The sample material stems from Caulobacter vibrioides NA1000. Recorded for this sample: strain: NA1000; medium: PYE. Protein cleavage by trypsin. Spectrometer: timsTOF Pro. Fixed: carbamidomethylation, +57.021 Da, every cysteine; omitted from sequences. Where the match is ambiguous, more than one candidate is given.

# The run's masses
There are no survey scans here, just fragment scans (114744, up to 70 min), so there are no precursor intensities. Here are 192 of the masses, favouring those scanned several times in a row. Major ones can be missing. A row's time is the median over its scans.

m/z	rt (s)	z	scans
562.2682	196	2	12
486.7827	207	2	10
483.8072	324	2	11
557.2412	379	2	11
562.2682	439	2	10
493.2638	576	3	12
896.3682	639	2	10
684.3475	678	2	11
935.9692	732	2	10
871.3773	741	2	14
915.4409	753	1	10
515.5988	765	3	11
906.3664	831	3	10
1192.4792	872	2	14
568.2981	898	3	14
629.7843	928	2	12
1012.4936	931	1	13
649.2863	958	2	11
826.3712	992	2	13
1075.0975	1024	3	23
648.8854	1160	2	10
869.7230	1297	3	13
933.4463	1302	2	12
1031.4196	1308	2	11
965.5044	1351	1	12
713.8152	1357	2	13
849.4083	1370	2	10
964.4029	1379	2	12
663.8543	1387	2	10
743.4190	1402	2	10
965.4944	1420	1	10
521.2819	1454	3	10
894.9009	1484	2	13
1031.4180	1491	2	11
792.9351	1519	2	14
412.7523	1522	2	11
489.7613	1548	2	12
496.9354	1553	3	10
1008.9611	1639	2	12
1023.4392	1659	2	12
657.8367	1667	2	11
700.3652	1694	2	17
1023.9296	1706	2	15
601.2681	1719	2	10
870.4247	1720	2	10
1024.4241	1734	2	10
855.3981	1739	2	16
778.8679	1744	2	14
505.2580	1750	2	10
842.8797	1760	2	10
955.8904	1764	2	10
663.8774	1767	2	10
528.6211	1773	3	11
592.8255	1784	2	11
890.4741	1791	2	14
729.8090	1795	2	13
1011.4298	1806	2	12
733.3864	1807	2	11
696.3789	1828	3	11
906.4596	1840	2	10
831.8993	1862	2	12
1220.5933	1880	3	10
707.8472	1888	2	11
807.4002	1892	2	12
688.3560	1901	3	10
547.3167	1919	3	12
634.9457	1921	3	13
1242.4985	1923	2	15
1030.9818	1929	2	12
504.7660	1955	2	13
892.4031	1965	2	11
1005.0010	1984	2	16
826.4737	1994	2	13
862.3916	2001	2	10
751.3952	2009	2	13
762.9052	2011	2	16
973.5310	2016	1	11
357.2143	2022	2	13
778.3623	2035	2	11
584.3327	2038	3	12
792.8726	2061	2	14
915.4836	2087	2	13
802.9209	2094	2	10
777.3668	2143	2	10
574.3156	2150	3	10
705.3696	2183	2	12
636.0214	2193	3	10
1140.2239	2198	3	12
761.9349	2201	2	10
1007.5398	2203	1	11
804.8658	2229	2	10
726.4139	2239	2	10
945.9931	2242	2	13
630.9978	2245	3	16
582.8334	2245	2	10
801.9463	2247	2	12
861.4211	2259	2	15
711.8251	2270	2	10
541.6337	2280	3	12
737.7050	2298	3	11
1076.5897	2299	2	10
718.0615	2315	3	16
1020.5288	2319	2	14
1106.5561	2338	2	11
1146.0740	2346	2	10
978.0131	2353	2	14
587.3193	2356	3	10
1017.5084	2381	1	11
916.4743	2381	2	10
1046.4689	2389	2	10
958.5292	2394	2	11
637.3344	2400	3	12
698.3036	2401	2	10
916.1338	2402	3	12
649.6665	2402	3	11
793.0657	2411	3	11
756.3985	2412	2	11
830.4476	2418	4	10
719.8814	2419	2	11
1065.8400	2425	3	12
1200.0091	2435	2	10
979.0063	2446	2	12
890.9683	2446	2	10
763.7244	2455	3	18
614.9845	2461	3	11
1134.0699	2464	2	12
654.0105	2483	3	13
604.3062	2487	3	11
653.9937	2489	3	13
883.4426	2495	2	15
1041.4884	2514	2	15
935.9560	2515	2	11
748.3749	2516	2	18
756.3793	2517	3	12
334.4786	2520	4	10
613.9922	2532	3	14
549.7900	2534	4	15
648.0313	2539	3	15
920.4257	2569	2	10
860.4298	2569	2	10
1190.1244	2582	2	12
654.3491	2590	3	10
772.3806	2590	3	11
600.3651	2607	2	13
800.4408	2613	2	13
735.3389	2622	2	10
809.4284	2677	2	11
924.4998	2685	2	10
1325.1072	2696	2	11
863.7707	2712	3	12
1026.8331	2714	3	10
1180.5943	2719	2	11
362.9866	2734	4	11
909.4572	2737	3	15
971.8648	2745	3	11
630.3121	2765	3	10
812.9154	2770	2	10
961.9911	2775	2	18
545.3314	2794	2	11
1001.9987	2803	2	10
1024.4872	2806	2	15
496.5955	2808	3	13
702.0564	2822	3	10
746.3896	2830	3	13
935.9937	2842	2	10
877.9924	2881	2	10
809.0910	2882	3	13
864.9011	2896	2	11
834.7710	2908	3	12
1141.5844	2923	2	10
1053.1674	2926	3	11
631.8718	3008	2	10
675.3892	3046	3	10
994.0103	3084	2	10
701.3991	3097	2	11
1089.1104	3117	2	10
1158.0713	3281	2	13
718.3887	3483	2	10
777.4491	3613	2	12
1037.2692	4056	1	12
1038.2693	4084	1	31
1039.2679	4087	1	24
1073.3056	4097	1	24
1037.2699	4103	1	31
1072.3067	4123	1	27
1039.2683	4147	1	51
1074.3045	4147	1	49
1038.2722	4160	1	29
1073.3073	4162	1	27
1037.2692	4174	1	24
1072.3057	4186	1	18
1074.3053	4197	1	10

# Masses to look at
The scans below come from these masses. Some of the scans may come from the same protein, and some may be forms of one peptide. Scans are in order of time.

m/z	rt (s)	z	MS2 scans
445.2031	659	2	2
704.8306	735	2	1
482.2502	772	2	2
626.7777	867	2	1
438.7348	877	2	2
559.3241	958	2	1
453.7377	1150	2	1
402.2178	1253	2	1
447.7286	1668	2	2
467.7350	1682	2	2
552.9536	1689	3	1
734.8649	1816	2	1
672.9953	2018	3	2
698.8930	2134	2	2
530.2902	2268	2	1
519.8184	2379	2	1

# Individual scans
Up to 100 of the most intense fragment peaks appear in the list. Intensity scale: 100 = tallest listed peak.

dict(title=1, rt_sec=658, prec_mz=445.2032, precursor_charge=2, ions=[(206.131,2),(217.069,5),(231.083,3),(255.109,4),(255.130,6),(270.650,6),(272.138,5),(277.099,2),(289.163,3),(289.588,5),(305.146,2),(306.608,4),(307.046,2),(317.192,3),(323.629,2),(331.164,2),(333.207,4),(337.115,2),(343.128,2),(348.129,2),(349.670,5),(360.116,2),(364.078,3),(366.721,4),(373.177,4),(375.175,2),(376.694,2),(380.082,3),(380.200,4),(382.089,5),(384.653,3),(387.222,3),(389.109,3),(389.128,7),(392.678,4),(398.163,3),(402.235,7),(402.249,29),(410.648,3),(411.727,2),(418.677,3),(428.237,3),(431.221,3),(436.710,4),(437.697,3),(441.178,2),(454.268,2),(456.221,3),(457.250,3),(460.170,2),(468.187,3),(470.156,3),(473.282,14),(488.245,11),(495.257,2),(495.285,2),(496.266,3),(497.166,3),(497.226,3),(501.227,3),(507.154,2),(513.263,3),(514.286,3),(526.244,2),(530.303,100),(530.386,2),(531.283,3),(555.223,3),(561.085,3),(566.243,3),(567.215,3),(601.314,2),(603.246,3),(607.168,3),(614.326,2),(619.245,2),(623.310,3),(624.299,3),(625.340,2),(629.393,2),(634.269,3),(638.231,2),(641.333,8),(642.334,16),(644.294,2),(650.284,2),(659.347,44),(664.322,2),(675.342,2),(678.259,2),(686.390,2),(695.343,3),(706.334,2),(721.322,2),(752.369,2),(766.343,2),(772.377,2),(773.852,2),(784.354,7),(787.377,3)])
Interpretation: DDEGALNR - 0.99
Assignments: 530.303 = y5, 659.347 = y6, 402.249 = y3, 473.282 = y4, 641.333 = y6-H2O, 272.138 = y2-NH3, 289.163 = y2, 470.156 = b5-H2O

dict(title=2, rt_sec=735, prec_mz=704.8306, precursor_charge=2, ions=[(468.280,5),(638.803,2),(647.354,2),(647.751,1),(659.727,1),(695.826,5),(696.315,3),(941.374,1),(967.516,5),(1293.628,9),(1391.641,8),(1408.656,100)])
Interpretation: DGGPDAAEIDHRR - 0.90
Assignments: 1408.656 = precursor, 1293.628 = y12, 695.826 = precursor-H2O²⁺, 468.280 = y3, 967.516 = y8, 696.315 = precursor-NH3²⁺, 638.803 = y12-NH3²⁺, 941.374 = b10

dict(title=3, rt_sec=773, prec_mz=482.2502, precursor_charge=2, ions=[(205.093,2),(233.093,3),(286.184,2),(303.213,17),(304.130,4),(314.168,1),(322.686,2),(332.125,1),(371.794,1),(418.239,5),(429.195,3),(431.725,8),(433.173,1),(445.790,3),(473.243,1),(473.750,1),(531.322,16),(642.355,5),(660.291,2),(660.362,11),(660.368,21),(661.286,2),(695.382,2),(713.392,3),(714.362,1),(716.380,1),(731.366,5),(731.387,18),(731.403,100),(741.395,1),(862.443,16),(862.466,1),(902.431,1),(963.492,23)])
Interpretation: TMAELDKR - 0.99
Assignments: 731.403 = y6, 963.492 = precursor, 660.368 = y5, 303.213 = y2, 862.443 = y7, 531.322 = y4, 431.725 = y7²⁺, 418.239 = y3, 642.355 = y5-H2O, 304.130 = b3, 233.093 = b2, 429.195 = internal-AELD, 713.392 = y6-H2O, 286.184 = y2-NH3, 661.286 = b6, 433.173 = b4, 473.243 = precursor-H2O²⁺, 332.125 = internal-MAE, 314.168 = internal-AEL

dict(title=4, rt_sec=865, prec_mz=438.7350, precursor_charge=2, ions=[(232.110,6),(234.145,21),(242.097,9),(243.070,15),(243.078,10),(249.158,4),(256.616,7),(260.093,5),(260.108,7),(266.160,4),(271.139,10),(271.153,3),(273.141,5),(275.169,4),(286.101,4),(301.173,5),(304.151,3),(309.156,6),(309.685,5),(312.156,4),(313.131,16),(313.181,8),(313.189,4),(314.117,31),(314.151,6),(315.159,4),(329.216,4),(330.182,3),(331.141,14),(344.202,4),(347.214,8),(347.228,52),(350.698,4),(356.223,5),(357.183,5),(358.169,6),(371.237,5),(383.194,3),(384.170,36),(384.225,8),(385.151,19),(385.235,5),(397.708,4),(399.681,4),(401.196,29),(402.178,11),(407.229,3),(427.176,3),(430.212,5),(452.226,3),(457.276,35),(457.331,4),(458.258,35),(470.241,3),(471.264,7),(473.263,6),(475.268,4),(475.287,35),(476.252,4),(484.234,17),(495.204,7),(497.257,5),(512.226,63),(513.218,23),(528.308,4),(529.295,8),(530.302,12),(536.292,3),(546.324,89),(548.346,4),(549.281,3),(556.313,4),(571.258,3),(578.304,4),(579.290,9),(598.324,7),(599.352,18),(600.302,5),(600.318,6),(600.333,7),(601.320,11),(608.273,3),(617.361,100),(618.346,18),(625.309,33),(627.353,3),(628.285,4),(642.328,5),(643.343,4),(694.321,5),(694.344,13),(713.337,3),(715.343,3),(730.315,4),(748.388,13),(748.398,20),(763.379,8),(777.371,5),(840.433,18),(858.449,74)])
Interpretation: QMAAQLSK - 0.99
Assignments: 617.361 = y6, 546.324 = y5, 512.226 = b5-H2O, 347.228 = y3, 384.170 = b4-H2O, 458.258 = y4-NH3, 457.276 = y4-H2O, 475.287 = y4, 625.309 = b6-H2O, 314.117 = b3-NH3, 234.145 = y2, 748.398 = y7, 385.151 = b4-NH3, 599.352 = y6-H2O, 313.131 = b3-H2O, 331.141 = b3, 402.178 = b4, 271.139 = internal-AAQ, 243.078 = b2-NH3, 242.097 = b2-H2O, 529.295 = y5-NH3, 384.225 = internal-AAQL, 260.108 = b2, 600.333 = y6-NH3, 232.110 = a2, 313.189 = internal-AQL, 329.216 = y3-H2O, 528.308 = y5-H2O

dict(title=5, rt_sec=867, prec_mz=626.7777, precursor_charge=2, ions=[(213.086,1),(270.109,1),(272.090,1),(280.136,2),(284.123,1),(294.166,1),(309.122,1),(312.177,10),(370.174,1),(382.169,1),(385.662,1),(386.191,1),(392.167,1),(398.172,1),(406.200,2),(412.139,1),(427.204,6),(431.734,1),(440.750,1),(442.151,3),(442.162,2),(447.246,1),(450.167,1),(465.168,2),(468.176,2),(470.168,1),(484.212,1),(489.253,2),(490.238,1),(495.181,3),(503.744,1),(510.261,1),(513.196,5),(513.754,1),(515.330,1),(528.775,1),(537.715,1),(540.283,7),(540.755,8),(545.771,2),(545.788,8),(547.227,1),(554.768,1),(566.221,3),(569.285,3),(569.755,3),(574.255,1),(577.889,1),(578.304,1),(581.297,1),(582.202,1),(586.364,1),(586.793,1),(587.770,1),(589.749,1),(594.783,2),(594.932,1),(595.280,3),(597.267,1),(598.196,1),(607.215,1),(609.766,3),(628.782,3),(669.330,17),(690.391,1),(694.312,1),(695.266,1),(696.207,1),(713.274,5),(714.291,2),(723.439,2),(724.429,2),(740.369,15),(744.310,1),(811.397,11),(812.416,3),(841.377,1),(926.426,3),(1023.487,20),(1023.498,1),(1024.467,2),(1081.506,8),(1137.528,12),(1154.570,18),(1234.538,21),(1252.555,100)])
Against scan 2, the neutral mass is about 156.11 Da lighter. Shifted by that mass: that scan's y3 to 312.177 (y2 here), y8 to 811.397 (y7 here), y12 to 1137.528 (y11 here).
Interpretation: DGGPDAAEIDHR - 0.99
Assignments: 1252.555 = precursor, 1023.487 = y9, 669.330 = y5, 740.369 = y6, 1137.528 = y11, 811.397 = y7, 312.177 = y2, 540.755 = y10²⁺, 540.283 = y4, 427.204 = y3, 513.196 = b6, 713.274 = b8, 566.221 = b7-H2O, 926.426 = y8, 495.181 = b6-H2O, 442.162 = b5, 406.200 = y7²⁺, 270.109 = internal-GPD, 695.266 = b8-H2O, 284.123 = internal-PDA, 309.122 = b4-H2O, 294.166 = y2-H2O

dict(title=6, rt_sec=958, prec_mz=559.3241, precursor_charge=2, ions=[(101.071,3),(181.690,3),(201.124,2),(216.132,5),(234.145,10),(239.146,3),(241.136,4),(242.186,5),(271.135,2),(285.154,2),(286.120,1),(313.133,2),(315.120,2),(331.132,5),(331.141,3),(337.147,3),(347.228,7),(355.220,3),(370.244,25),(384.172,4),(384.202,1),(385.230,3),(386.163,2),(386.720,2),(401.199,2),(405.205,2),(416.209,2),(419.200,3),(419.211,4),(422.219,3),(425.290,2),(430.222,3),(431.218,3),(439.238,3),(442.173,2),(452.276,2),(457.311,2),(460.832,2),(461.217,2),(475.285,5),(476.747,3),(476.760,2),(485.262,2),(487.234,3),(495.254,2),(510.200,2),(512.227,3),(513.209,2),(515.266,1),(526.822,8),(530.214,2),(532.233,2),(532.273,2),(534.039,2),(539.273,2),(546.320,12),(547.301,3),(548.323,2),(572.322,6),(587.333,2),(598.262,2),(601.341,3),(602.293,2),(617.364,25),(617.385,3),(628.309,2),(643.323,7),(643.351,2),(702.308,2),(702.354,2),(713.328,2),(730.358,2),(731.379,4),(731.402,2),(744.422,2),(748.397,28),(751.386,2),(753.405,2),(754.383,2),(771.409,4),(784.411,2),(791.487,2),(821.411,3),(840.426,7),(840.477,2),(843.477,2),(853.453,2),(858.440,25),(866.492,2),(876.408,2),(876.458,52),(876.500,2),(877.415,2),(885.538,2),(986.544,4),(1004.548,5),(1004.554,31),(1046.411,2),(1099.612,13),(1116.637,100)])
Compared with scan 4, the neutral mass is about 241.18 Da heavier. Shared peaks include scan 4's y2, y3, y4, y5, y6 and y7. Shifted by that mass: that scan's b3 to 572.322 (b5 here), b4 to 643.351 (b6 here).
Interpretation: LKQMAAQLSK - 0.99
Assignments: 876.458 = y8, 1004.554 = y9, 748.397 = y7, 617.364 = y6, 858.440 = y8-H2O, 370.244 = b3, 546.320 = y5, 234.145 = y2, 347.228 = y3, 572.322 = b5, 242.186 = b2, 216.132 = y2-H2O, 475.285 = y4, 986.544 = y9-H2O, 731.379 = y7-NH3, 771.409 = b7, 101.071 = imm. Q, 331.141 = internal-QMA, 430.222 = y8-NH3²⁺, 201.124 = internal-LS, 643.351 = b6, 866.492 = b8-H2O, 753.405 = b7-H2O, 754.383 = b7-NH3

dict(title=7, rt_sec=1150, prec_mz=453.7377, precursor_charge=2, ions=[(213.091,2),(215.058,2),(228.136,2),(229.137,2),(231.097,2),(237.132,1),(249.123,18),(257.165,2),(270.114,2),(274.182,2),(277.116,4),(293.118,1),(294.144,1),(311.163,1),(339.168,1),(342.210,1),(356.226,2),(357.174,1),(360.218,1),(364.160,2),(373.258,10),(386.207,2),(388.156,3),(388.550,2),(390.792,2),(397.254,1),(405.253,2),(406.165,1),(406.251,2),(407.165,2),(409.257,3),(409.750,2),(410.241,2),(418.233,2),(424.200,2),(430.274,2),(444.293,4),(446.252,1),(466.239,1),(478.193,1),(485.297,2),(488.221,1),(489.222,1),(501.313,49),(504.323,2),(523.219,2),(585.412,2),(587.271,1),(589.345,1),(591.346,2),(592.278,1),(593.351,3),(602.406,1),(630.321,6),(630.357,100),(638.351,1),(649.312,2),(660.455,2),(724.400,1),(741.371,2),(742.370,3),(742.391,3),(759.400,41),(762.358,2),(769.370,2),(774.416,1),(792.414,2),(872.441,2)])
Interpretation: FEAADVVR - 0.80
Assignments: 630.357 = y6, 759.400 = y7, 249.123 = a2, 373.258 = y3, 277.116 = b2, 742.370 = y7-NH3, 274.182 = y2, 257.165 = y2-NH3, 356.226 = y3-NH3, 357.174 = internal-AADV

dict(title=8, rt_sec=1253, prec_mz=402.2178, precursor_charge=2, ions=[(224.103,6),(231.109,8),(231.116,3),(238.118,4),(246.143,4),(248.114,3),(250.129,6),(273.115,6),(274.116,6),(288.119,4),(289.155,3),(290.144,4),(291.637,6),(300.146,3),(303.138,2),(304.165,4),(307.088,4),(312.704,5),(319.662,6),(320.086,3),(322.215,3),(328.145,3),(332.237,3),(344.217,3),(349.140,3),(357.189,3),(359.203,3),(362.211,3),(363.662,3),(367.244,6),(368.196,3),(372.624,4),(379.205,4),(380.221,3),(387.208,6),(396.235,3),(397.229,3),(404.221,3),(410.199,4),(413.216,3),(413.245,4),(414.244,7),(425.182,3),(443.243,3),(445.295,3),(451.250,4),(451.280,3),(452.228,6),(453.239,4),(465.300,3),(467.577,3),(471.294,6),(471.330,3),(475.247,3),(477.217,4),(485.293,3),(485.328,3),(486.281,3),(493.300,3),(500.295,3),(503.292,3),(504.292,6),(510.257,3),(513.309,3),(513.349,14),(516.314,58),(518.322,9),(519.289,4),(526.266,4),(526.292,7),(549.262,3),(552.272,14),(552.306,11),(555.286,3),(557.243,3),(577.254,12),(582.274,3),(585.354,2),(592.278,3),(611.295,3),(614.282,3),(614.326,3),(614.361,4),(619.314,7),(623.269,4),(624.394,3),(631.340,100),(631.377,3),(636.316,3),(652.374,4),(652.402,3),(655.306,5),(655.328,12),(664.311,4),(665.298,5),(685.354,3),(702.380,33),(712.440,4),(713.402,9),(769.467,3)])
Interpretation: TADILDR - 0.20; alternatively TADLLDR - 0.20
Assignments for the leading candidate: 631.340 = y5, 516.314 = y4, 702.380 = y6, 273.115 = y2-NH3, 288.119 = b3, 290.144 = y2, 611.295 = b6-H2O, 685.354 = y6-NH3

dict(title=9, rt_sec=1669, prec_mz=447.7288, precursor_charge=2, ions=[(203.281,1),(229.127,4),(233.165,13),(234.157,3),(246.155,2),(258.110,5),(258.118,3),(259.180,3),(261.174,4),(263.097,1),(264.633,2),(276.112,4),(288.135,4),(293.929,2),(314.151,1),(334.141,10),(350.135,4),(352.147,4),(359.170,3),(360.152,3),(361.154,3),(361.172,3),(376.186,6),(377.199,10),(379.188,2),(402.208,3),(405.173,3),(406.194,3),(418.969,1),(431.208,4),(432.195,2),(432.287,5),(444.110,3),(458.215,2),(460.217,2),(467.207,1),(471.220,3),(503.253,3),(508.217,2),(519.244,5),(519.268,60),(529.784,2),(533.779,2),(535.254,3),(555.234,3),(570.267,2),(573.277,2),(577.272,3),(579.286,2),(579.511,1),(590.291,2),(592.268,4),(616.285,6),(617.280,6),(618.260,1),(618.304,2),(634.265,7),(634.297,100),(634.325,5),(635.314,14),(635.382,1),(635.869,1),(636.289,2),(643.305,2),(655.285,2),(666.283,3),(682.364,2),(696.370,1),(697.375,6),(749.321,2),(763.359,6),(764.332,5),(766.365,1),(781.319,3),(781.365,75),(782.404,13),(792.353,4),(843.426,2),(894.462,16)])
Interpretation: LFDAAMAR - 0.99
Assignments: 634.297 = y6, 781.365 = y7, 519.268 = y5, 233.165 = a2, 377.199 = y3, 334.141 = internal-FDA, 376.186 = b3, 616.285 = y6-H2O, 763.359 = y7-H2O, 764.332 = y7-NH3, 258.110 = internal-DAA, 431.208 = y4-NH3, 229.127 = y2-NH3, 405.173 = internal-FDAA, 246.155 = y2

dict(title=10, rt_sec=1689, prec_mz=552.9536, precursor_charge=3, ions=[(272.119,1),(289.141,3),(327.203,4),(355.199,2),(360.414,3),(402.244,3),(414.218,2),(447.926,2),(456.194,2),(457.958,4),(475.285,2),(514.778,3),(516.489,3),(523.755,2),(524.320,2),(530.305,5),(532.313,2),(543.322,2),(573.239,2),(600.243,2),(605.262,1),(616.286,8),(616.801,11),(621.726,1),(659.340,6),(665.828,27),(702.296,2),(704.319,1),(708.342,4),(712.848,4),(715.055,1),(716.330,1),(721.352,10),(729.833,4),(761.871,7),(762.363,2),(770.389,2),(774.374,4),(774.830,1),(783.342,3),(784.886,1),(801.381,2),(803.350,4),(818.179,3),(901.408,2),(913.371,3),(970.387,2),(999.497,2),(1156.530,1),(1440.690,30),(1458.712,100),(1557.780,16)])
Against scan 1, the neutral mass is about 767.45 Da heavier. The peaks in common include scan 1's y3, y5 and y6.
Interpretation: VVQVWRDDEGALNR - 0.99
Assignments: 1458.712 = y12, 1440.690 = y12-H2O, 665.828 = y11²⁺, 1557.780 = y13, 721.352 = y12-NH3²⁺, 616.286 = y10²⁺, 659.340 = y6, 530.305 = y5, 774.374 = y7, 327.203 = b3, 402.244 = y3, 573.239 = internal-WRDD, 770.389 = y13-H2O²⁺

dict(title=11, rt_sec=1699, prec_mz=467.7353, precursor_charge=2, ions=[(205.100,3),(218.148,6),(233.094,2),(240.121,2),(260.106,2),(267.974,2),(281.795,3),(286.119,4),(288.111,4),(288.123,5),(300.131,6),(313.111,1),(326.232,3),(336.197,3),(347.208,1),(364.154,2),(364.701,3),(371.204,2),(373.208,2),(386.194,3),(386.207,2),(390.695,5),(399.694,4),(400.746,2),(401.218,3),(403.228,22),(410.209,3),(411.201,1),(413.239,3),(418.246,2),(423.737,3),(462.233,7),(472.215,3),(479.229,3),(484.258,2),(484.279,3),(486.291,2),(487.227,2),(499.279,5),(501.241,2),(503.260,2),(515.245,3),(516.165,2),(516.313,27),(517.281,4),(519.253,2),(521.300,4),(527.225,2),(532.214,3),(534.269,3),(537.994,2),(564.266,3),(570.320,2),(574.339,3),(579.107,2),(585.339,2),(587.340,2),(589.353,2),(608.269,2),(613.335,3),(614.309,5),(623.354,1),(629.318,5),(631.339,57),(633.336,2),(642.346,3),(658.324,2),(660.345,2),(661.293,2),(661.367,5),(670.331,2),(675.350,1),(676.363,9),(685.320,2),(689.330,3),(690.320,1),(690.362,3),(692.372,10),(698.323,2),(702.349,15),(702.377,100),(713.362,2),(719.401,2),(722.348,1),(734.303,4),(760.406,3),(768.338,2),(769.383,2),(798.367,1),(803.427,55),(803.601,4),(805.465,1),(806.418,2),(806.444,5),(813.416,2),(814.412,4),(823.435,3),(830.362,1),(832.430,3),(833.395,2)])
Interpretation: MTADILDR - 0.99
Assignments: 702.377 = y6, 631.339 = y5, 803.427 = y7, 516.313 = y4, 403.228 = y3, 614.309 = y5-NH3, 286.119 = b3-H2O, 205.100 = a2, 613.335 = y5-H2O, 413.239 = internal-ADIL, 233.094 = b2, 386.207 = y3-NH3

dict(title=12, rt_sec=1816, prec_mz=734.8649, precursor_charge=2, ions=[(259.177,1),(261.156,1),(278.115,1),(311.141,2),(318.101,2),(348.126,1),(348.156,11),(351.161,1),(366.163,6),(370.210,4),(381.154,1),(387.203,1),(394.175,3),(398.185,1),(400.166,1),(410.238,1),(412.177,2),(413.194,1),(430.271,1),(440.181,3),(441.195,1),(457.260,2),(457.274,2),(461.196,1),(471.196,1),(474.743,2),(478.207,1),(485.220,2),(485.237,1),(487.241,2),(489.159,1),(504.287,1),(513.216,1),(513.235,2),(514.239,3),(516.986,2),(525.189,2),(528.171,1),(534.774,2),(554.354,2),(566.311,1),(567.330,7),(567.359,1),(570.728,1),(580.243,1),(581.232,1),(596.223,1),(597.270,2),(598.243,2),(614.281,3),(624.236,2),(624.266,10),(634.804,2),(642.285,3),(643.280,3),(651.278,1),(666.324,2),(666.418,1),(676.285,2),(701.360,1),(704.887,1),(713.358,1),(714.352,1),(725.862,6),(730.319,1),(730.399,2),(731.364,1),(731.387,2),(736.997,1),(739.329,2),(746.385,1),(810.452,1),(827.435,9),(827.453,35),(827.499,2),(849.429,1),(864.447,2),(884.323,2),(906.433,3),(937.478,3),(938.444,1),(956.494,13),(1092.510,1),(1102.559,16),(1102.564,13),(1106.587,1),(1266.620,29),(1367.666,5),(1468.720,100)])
Interpretation: TTYFEPYHAALR - 0.99
Assignments: 1468.720 = precursor, 827.453 = y7, 1266.620 = y10, 956.494 = y8, 348.156 = b3-H2O, 624.266 = b5-H2O, 567.330 = y5, 366.163 = b3, 725.862 = precursor-H2O²⁺, 1367.666 = y11, 440.181 = internal-YFE, 642.285 = b5, 614.281 = a5, 730.399 = y6, 513.235 = b4, 739.329 = b6, 430.271 = y4, 485.237 = a4

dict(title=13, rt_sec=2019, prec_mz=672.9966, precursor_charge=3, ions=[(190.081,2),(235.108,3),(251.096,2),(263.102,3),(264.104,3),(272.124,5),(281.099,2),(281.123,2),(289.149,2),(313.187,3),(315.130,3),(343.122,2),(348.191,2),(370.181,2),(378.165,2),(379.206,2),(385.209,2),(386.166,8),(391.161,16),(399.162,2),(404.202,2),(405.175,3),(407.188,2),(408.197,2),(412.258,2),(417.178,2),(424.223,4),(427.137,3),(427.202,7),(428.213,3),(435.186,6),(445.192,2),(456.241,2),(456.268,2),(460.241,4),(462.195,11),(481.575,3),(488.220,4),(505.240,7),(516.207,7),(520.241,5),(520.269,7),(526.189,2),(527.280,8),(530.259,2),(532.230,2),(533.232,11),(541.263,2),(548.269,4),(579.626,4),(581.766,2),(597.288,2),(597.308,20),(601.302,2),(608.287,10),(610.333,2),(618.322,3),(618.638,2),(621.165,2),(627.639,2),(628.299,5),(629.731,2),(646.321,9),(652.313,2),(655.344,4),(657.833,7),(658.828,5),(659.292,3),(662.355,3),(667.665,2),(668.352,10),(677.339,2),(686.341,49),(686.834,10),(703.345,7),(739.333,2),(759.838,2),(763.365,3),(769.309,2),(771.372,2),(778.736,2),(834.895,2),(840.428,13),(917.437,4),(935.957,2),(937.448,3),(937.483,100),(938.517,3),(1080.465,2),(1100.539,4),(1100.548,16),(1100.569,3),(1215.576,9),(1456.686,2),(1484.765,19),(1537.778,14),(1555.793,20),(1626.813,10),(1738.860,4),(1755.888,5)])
Interpretation: FDQAALGVDYPATAAVHDR - 0.99
Assignments: 937.483 = y9, 686.341 = y13²⁺, 597.308 = y5, 1555.793 = y15, 1484.765 = y14, 1100.548 = y10, 391.161 = b3, 1537.778 = y15-H2O, 840.428 = y8, 462.195 = b4, 533.232 = b5, 608.287 = y11²⁺, 1626.813 = y16, 668.352 = y6, 646.321 = b6, 1215.576 = y11, 386.166 = internal-DQAA, 703.345 = b7, 657.833 = y12²⁺, 427.202 = y3, 505.240 = a5, 516.207 = b5-NH3, 435.186 = internal-GVDY, 628.299 = b6-H2O, 272.124 = internal-GVD, 460.241 = y9-H2O²⁺, 917.437 = b9, 618.322 = a6, 235.108 = a2, 315.130 = internal-DQA, 313.187 = internal-AALG, 263.102 = b2, 677.339 = y13-H2O²⁺, 385.209 = y7²⁺, 379.206 = internal-AAVH, 378.165 = internal-VDY

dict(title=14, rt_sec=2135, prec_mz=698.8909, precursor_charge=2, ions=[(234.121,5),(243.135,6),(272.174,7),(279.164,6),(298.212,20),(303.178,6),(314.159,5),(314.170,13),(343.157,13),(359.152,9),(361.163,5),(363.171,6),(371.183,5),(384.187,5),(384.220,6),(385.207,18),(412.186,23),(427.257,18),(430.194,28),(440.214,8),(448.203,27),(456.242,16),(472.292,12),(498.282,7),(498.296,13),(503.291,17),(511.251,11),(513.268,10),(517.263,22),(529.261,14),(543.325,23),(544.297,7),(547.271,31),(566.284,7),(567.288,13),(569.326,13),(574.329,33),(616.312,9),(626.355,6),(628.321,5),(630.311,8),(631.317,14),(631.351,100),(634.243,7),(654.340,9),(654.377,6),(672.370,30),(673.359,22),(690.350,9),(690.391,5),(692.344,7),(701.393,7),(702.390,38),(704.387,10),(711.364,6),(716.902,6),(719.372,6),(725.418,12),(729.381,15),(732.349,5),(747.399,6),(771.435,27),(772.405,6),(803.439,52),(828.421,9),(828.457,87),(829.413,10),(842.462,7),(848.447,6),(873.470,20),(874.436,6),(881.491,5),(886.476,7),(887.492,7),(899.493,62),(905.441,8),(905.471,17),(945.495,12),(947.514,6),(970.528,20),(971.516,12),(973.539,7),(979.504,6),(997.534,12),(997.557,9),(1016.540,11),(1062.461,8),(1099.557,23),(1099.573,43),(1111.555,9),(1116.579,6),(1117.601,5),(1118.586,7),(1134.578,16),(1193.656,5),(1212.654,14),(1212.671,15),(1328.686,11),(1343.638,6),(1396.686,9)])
Interpretation: AILEAAGVEATVPR - 0.99
Assignments: 828.457 = y8, 899.493 = y9, 1099.573 = y11, 672.370 = y6, 771.435 = y7, 543.325 = y5, 298.212 = b3, 970.528 = y10, 385.207 = internal-LEAA, 427.257 = b4, 1212.654 = y12, 498.296 = b5, 569.326 = b6, 314.170 = internal-LEA, 725.418 = b8, 472.292 = y4, 272.174 = y2, 654.377 = y13-H2O²⁺, 626.355 = b7, 690.391 = precursor-NH3²⁺, 881.491 = y9-H2O

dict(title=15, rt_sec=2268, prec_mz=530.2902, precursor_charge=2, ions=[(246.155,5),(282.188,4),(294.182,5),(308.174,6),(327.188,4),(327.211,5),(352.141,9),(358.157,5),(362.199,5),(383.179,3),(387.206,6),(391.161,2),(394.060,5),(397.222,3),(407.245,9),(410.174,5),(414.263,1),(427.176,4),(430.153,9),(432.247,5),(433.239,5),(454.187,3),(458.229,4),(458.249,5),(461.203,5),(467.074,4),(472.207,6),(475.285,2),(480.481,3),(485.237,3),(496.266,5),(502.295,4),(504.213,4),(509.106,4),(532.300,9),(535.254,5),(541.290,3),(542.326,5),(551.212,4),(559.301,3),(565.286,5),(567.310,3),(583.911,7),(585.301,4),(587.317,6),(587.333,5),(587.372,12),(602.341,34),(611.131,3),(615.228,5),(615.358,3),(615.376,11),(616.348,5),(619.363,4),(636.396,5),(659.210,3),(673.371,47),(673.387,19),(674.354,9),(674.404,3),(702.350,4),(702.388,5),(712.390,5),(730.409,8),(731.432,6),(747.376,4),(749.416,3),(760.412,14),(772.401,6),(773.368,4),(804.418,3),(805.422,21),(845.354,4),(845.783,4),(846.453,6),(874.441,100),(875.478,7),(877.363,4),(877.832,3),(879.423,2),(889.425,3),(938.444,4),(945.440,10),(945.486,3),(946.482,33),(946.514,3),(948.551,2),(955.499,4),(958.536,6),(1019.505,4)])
Interpretation: LAAMAAVWAR - 0.98
Assignments: 673.371 = y6, 602.341 = y5, 946.482 = y9, 387.206 = b4, 246.155 = y2, 458.249 = b5, 804.418 = y7

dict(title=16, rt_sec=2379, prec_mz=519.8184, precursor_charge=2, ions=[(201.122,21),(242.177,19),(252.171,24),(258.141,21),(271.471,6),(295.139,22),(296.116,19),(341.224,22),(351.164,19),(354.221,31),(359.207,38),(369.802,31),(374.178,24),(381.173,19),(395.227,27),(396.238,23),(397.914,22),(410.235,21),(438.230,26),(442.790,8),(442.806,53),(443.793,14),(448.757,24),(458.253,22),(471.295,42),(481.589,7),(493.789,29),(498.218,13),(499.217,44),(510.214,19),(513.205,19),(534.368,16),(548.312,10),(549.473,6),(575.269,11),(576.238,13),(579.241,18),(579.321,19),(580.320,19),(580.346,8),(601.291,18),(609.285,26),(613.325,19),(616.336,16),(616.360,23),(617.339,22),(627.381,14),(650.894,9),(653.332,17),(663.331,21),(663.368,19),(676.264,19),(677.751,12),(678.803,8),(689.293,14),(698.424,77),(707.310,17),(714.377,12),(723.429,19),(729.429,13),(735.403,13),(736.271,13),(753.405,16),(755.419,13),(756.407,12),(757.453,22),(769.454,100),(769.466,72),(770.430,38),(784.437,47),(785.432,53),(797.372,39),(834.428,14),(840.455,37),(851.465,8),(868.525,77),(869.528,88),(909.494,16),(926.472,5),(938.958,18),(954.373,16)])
Interpretation: GLVANLLNPK - 0.90
Assignments: 769.454 = y7, 698.424 = y6, 868.525 = y8, 471.295 = y4, 438.230 = b5-NH3, 252.171 = b3-H2O, 341.224 = b4

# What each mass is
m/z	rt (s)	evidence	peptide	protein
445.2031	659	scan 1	DDEGALNR	HTH tetR-type domain-containing protein (A0A0H3C4W5)
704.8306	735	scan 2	DGGPDAAEIDHRR	N-formylglutamate deformylase (A0A0H3C694)
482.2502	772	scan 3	TMAELDKR	HTH tetR-type domain-containing protein (A0A0H3C4W5)
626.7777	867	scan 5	DGGPDAAEIDHR	N-formylglutamate deformylase (A0A0H3C694)
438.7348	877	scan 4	QMAAQLSK	HTH tetR-type domain-containing protein (A0A0H3C4W5)
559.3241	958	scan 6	LKQMAAQLSK	HTH tetR-type domain-containing protein (A0A0H3C4W5)
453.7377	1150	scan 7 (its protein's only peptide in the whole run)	FEAADVVR (uncertain)	PhoH-like protein (A0A258DGW9), if the peptide is right (rests on one peptide)
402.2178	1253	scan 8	TADILDR (only a guess)	HTH tetR-type domain-containing protein (A0A0H3C4W5), if the peptide is right
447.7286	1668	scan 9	LFDAAMAR	HTH tetR-type domain-containing protein (A0A0H3C4W5)
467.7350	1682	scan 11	MTADILDR	HTH tetR-type domain-containing protein (A0A0H3C4W5)
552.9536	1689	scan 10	VVQVWRDDEGALNR	HTH tetR-type domain-containing protein (A0A0H3C4W5)
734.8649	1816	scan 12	TTYFEPYHAALR	N-formylglutamate deformylase (A0A0H3C694)
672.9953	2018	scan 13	FDQAALGVDYPATAAVHDR	HTH tetR-type domain-containing protein (A0A0H3C4W5)
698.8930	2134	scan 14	AILEAAGVEATVPR	HTH tetR-type domain-containing protein (A0A0H3C4W5)
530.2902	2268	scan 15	LAAMAAVWAR	HTH tetR-type domain-containing protein (A0A0H3C4W5)
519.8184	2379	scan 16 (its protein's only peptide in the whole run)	GLVANLLNPK	Amino acid efflux permease (A0A0H3C9H5) (rests on one peptide)

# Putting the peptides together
- Scans 1, 3, 4, 6, 9, 10, 11, 13, 14 and 15: 10 peptides of HTH tetR-type domain-containing protein (CCNA_00529, A0A0H3C4W5). These scans cover residues 1-8, 59-85 and 118-173 of its 178 residues. Scan 8 may belong here too.
- Scans 2, 5 and 12: 3 peptides of N-formylglutamate deformylase (CCNA_01009, A0A0H3C694). These scans cover residues 105-129 of its 271 residues.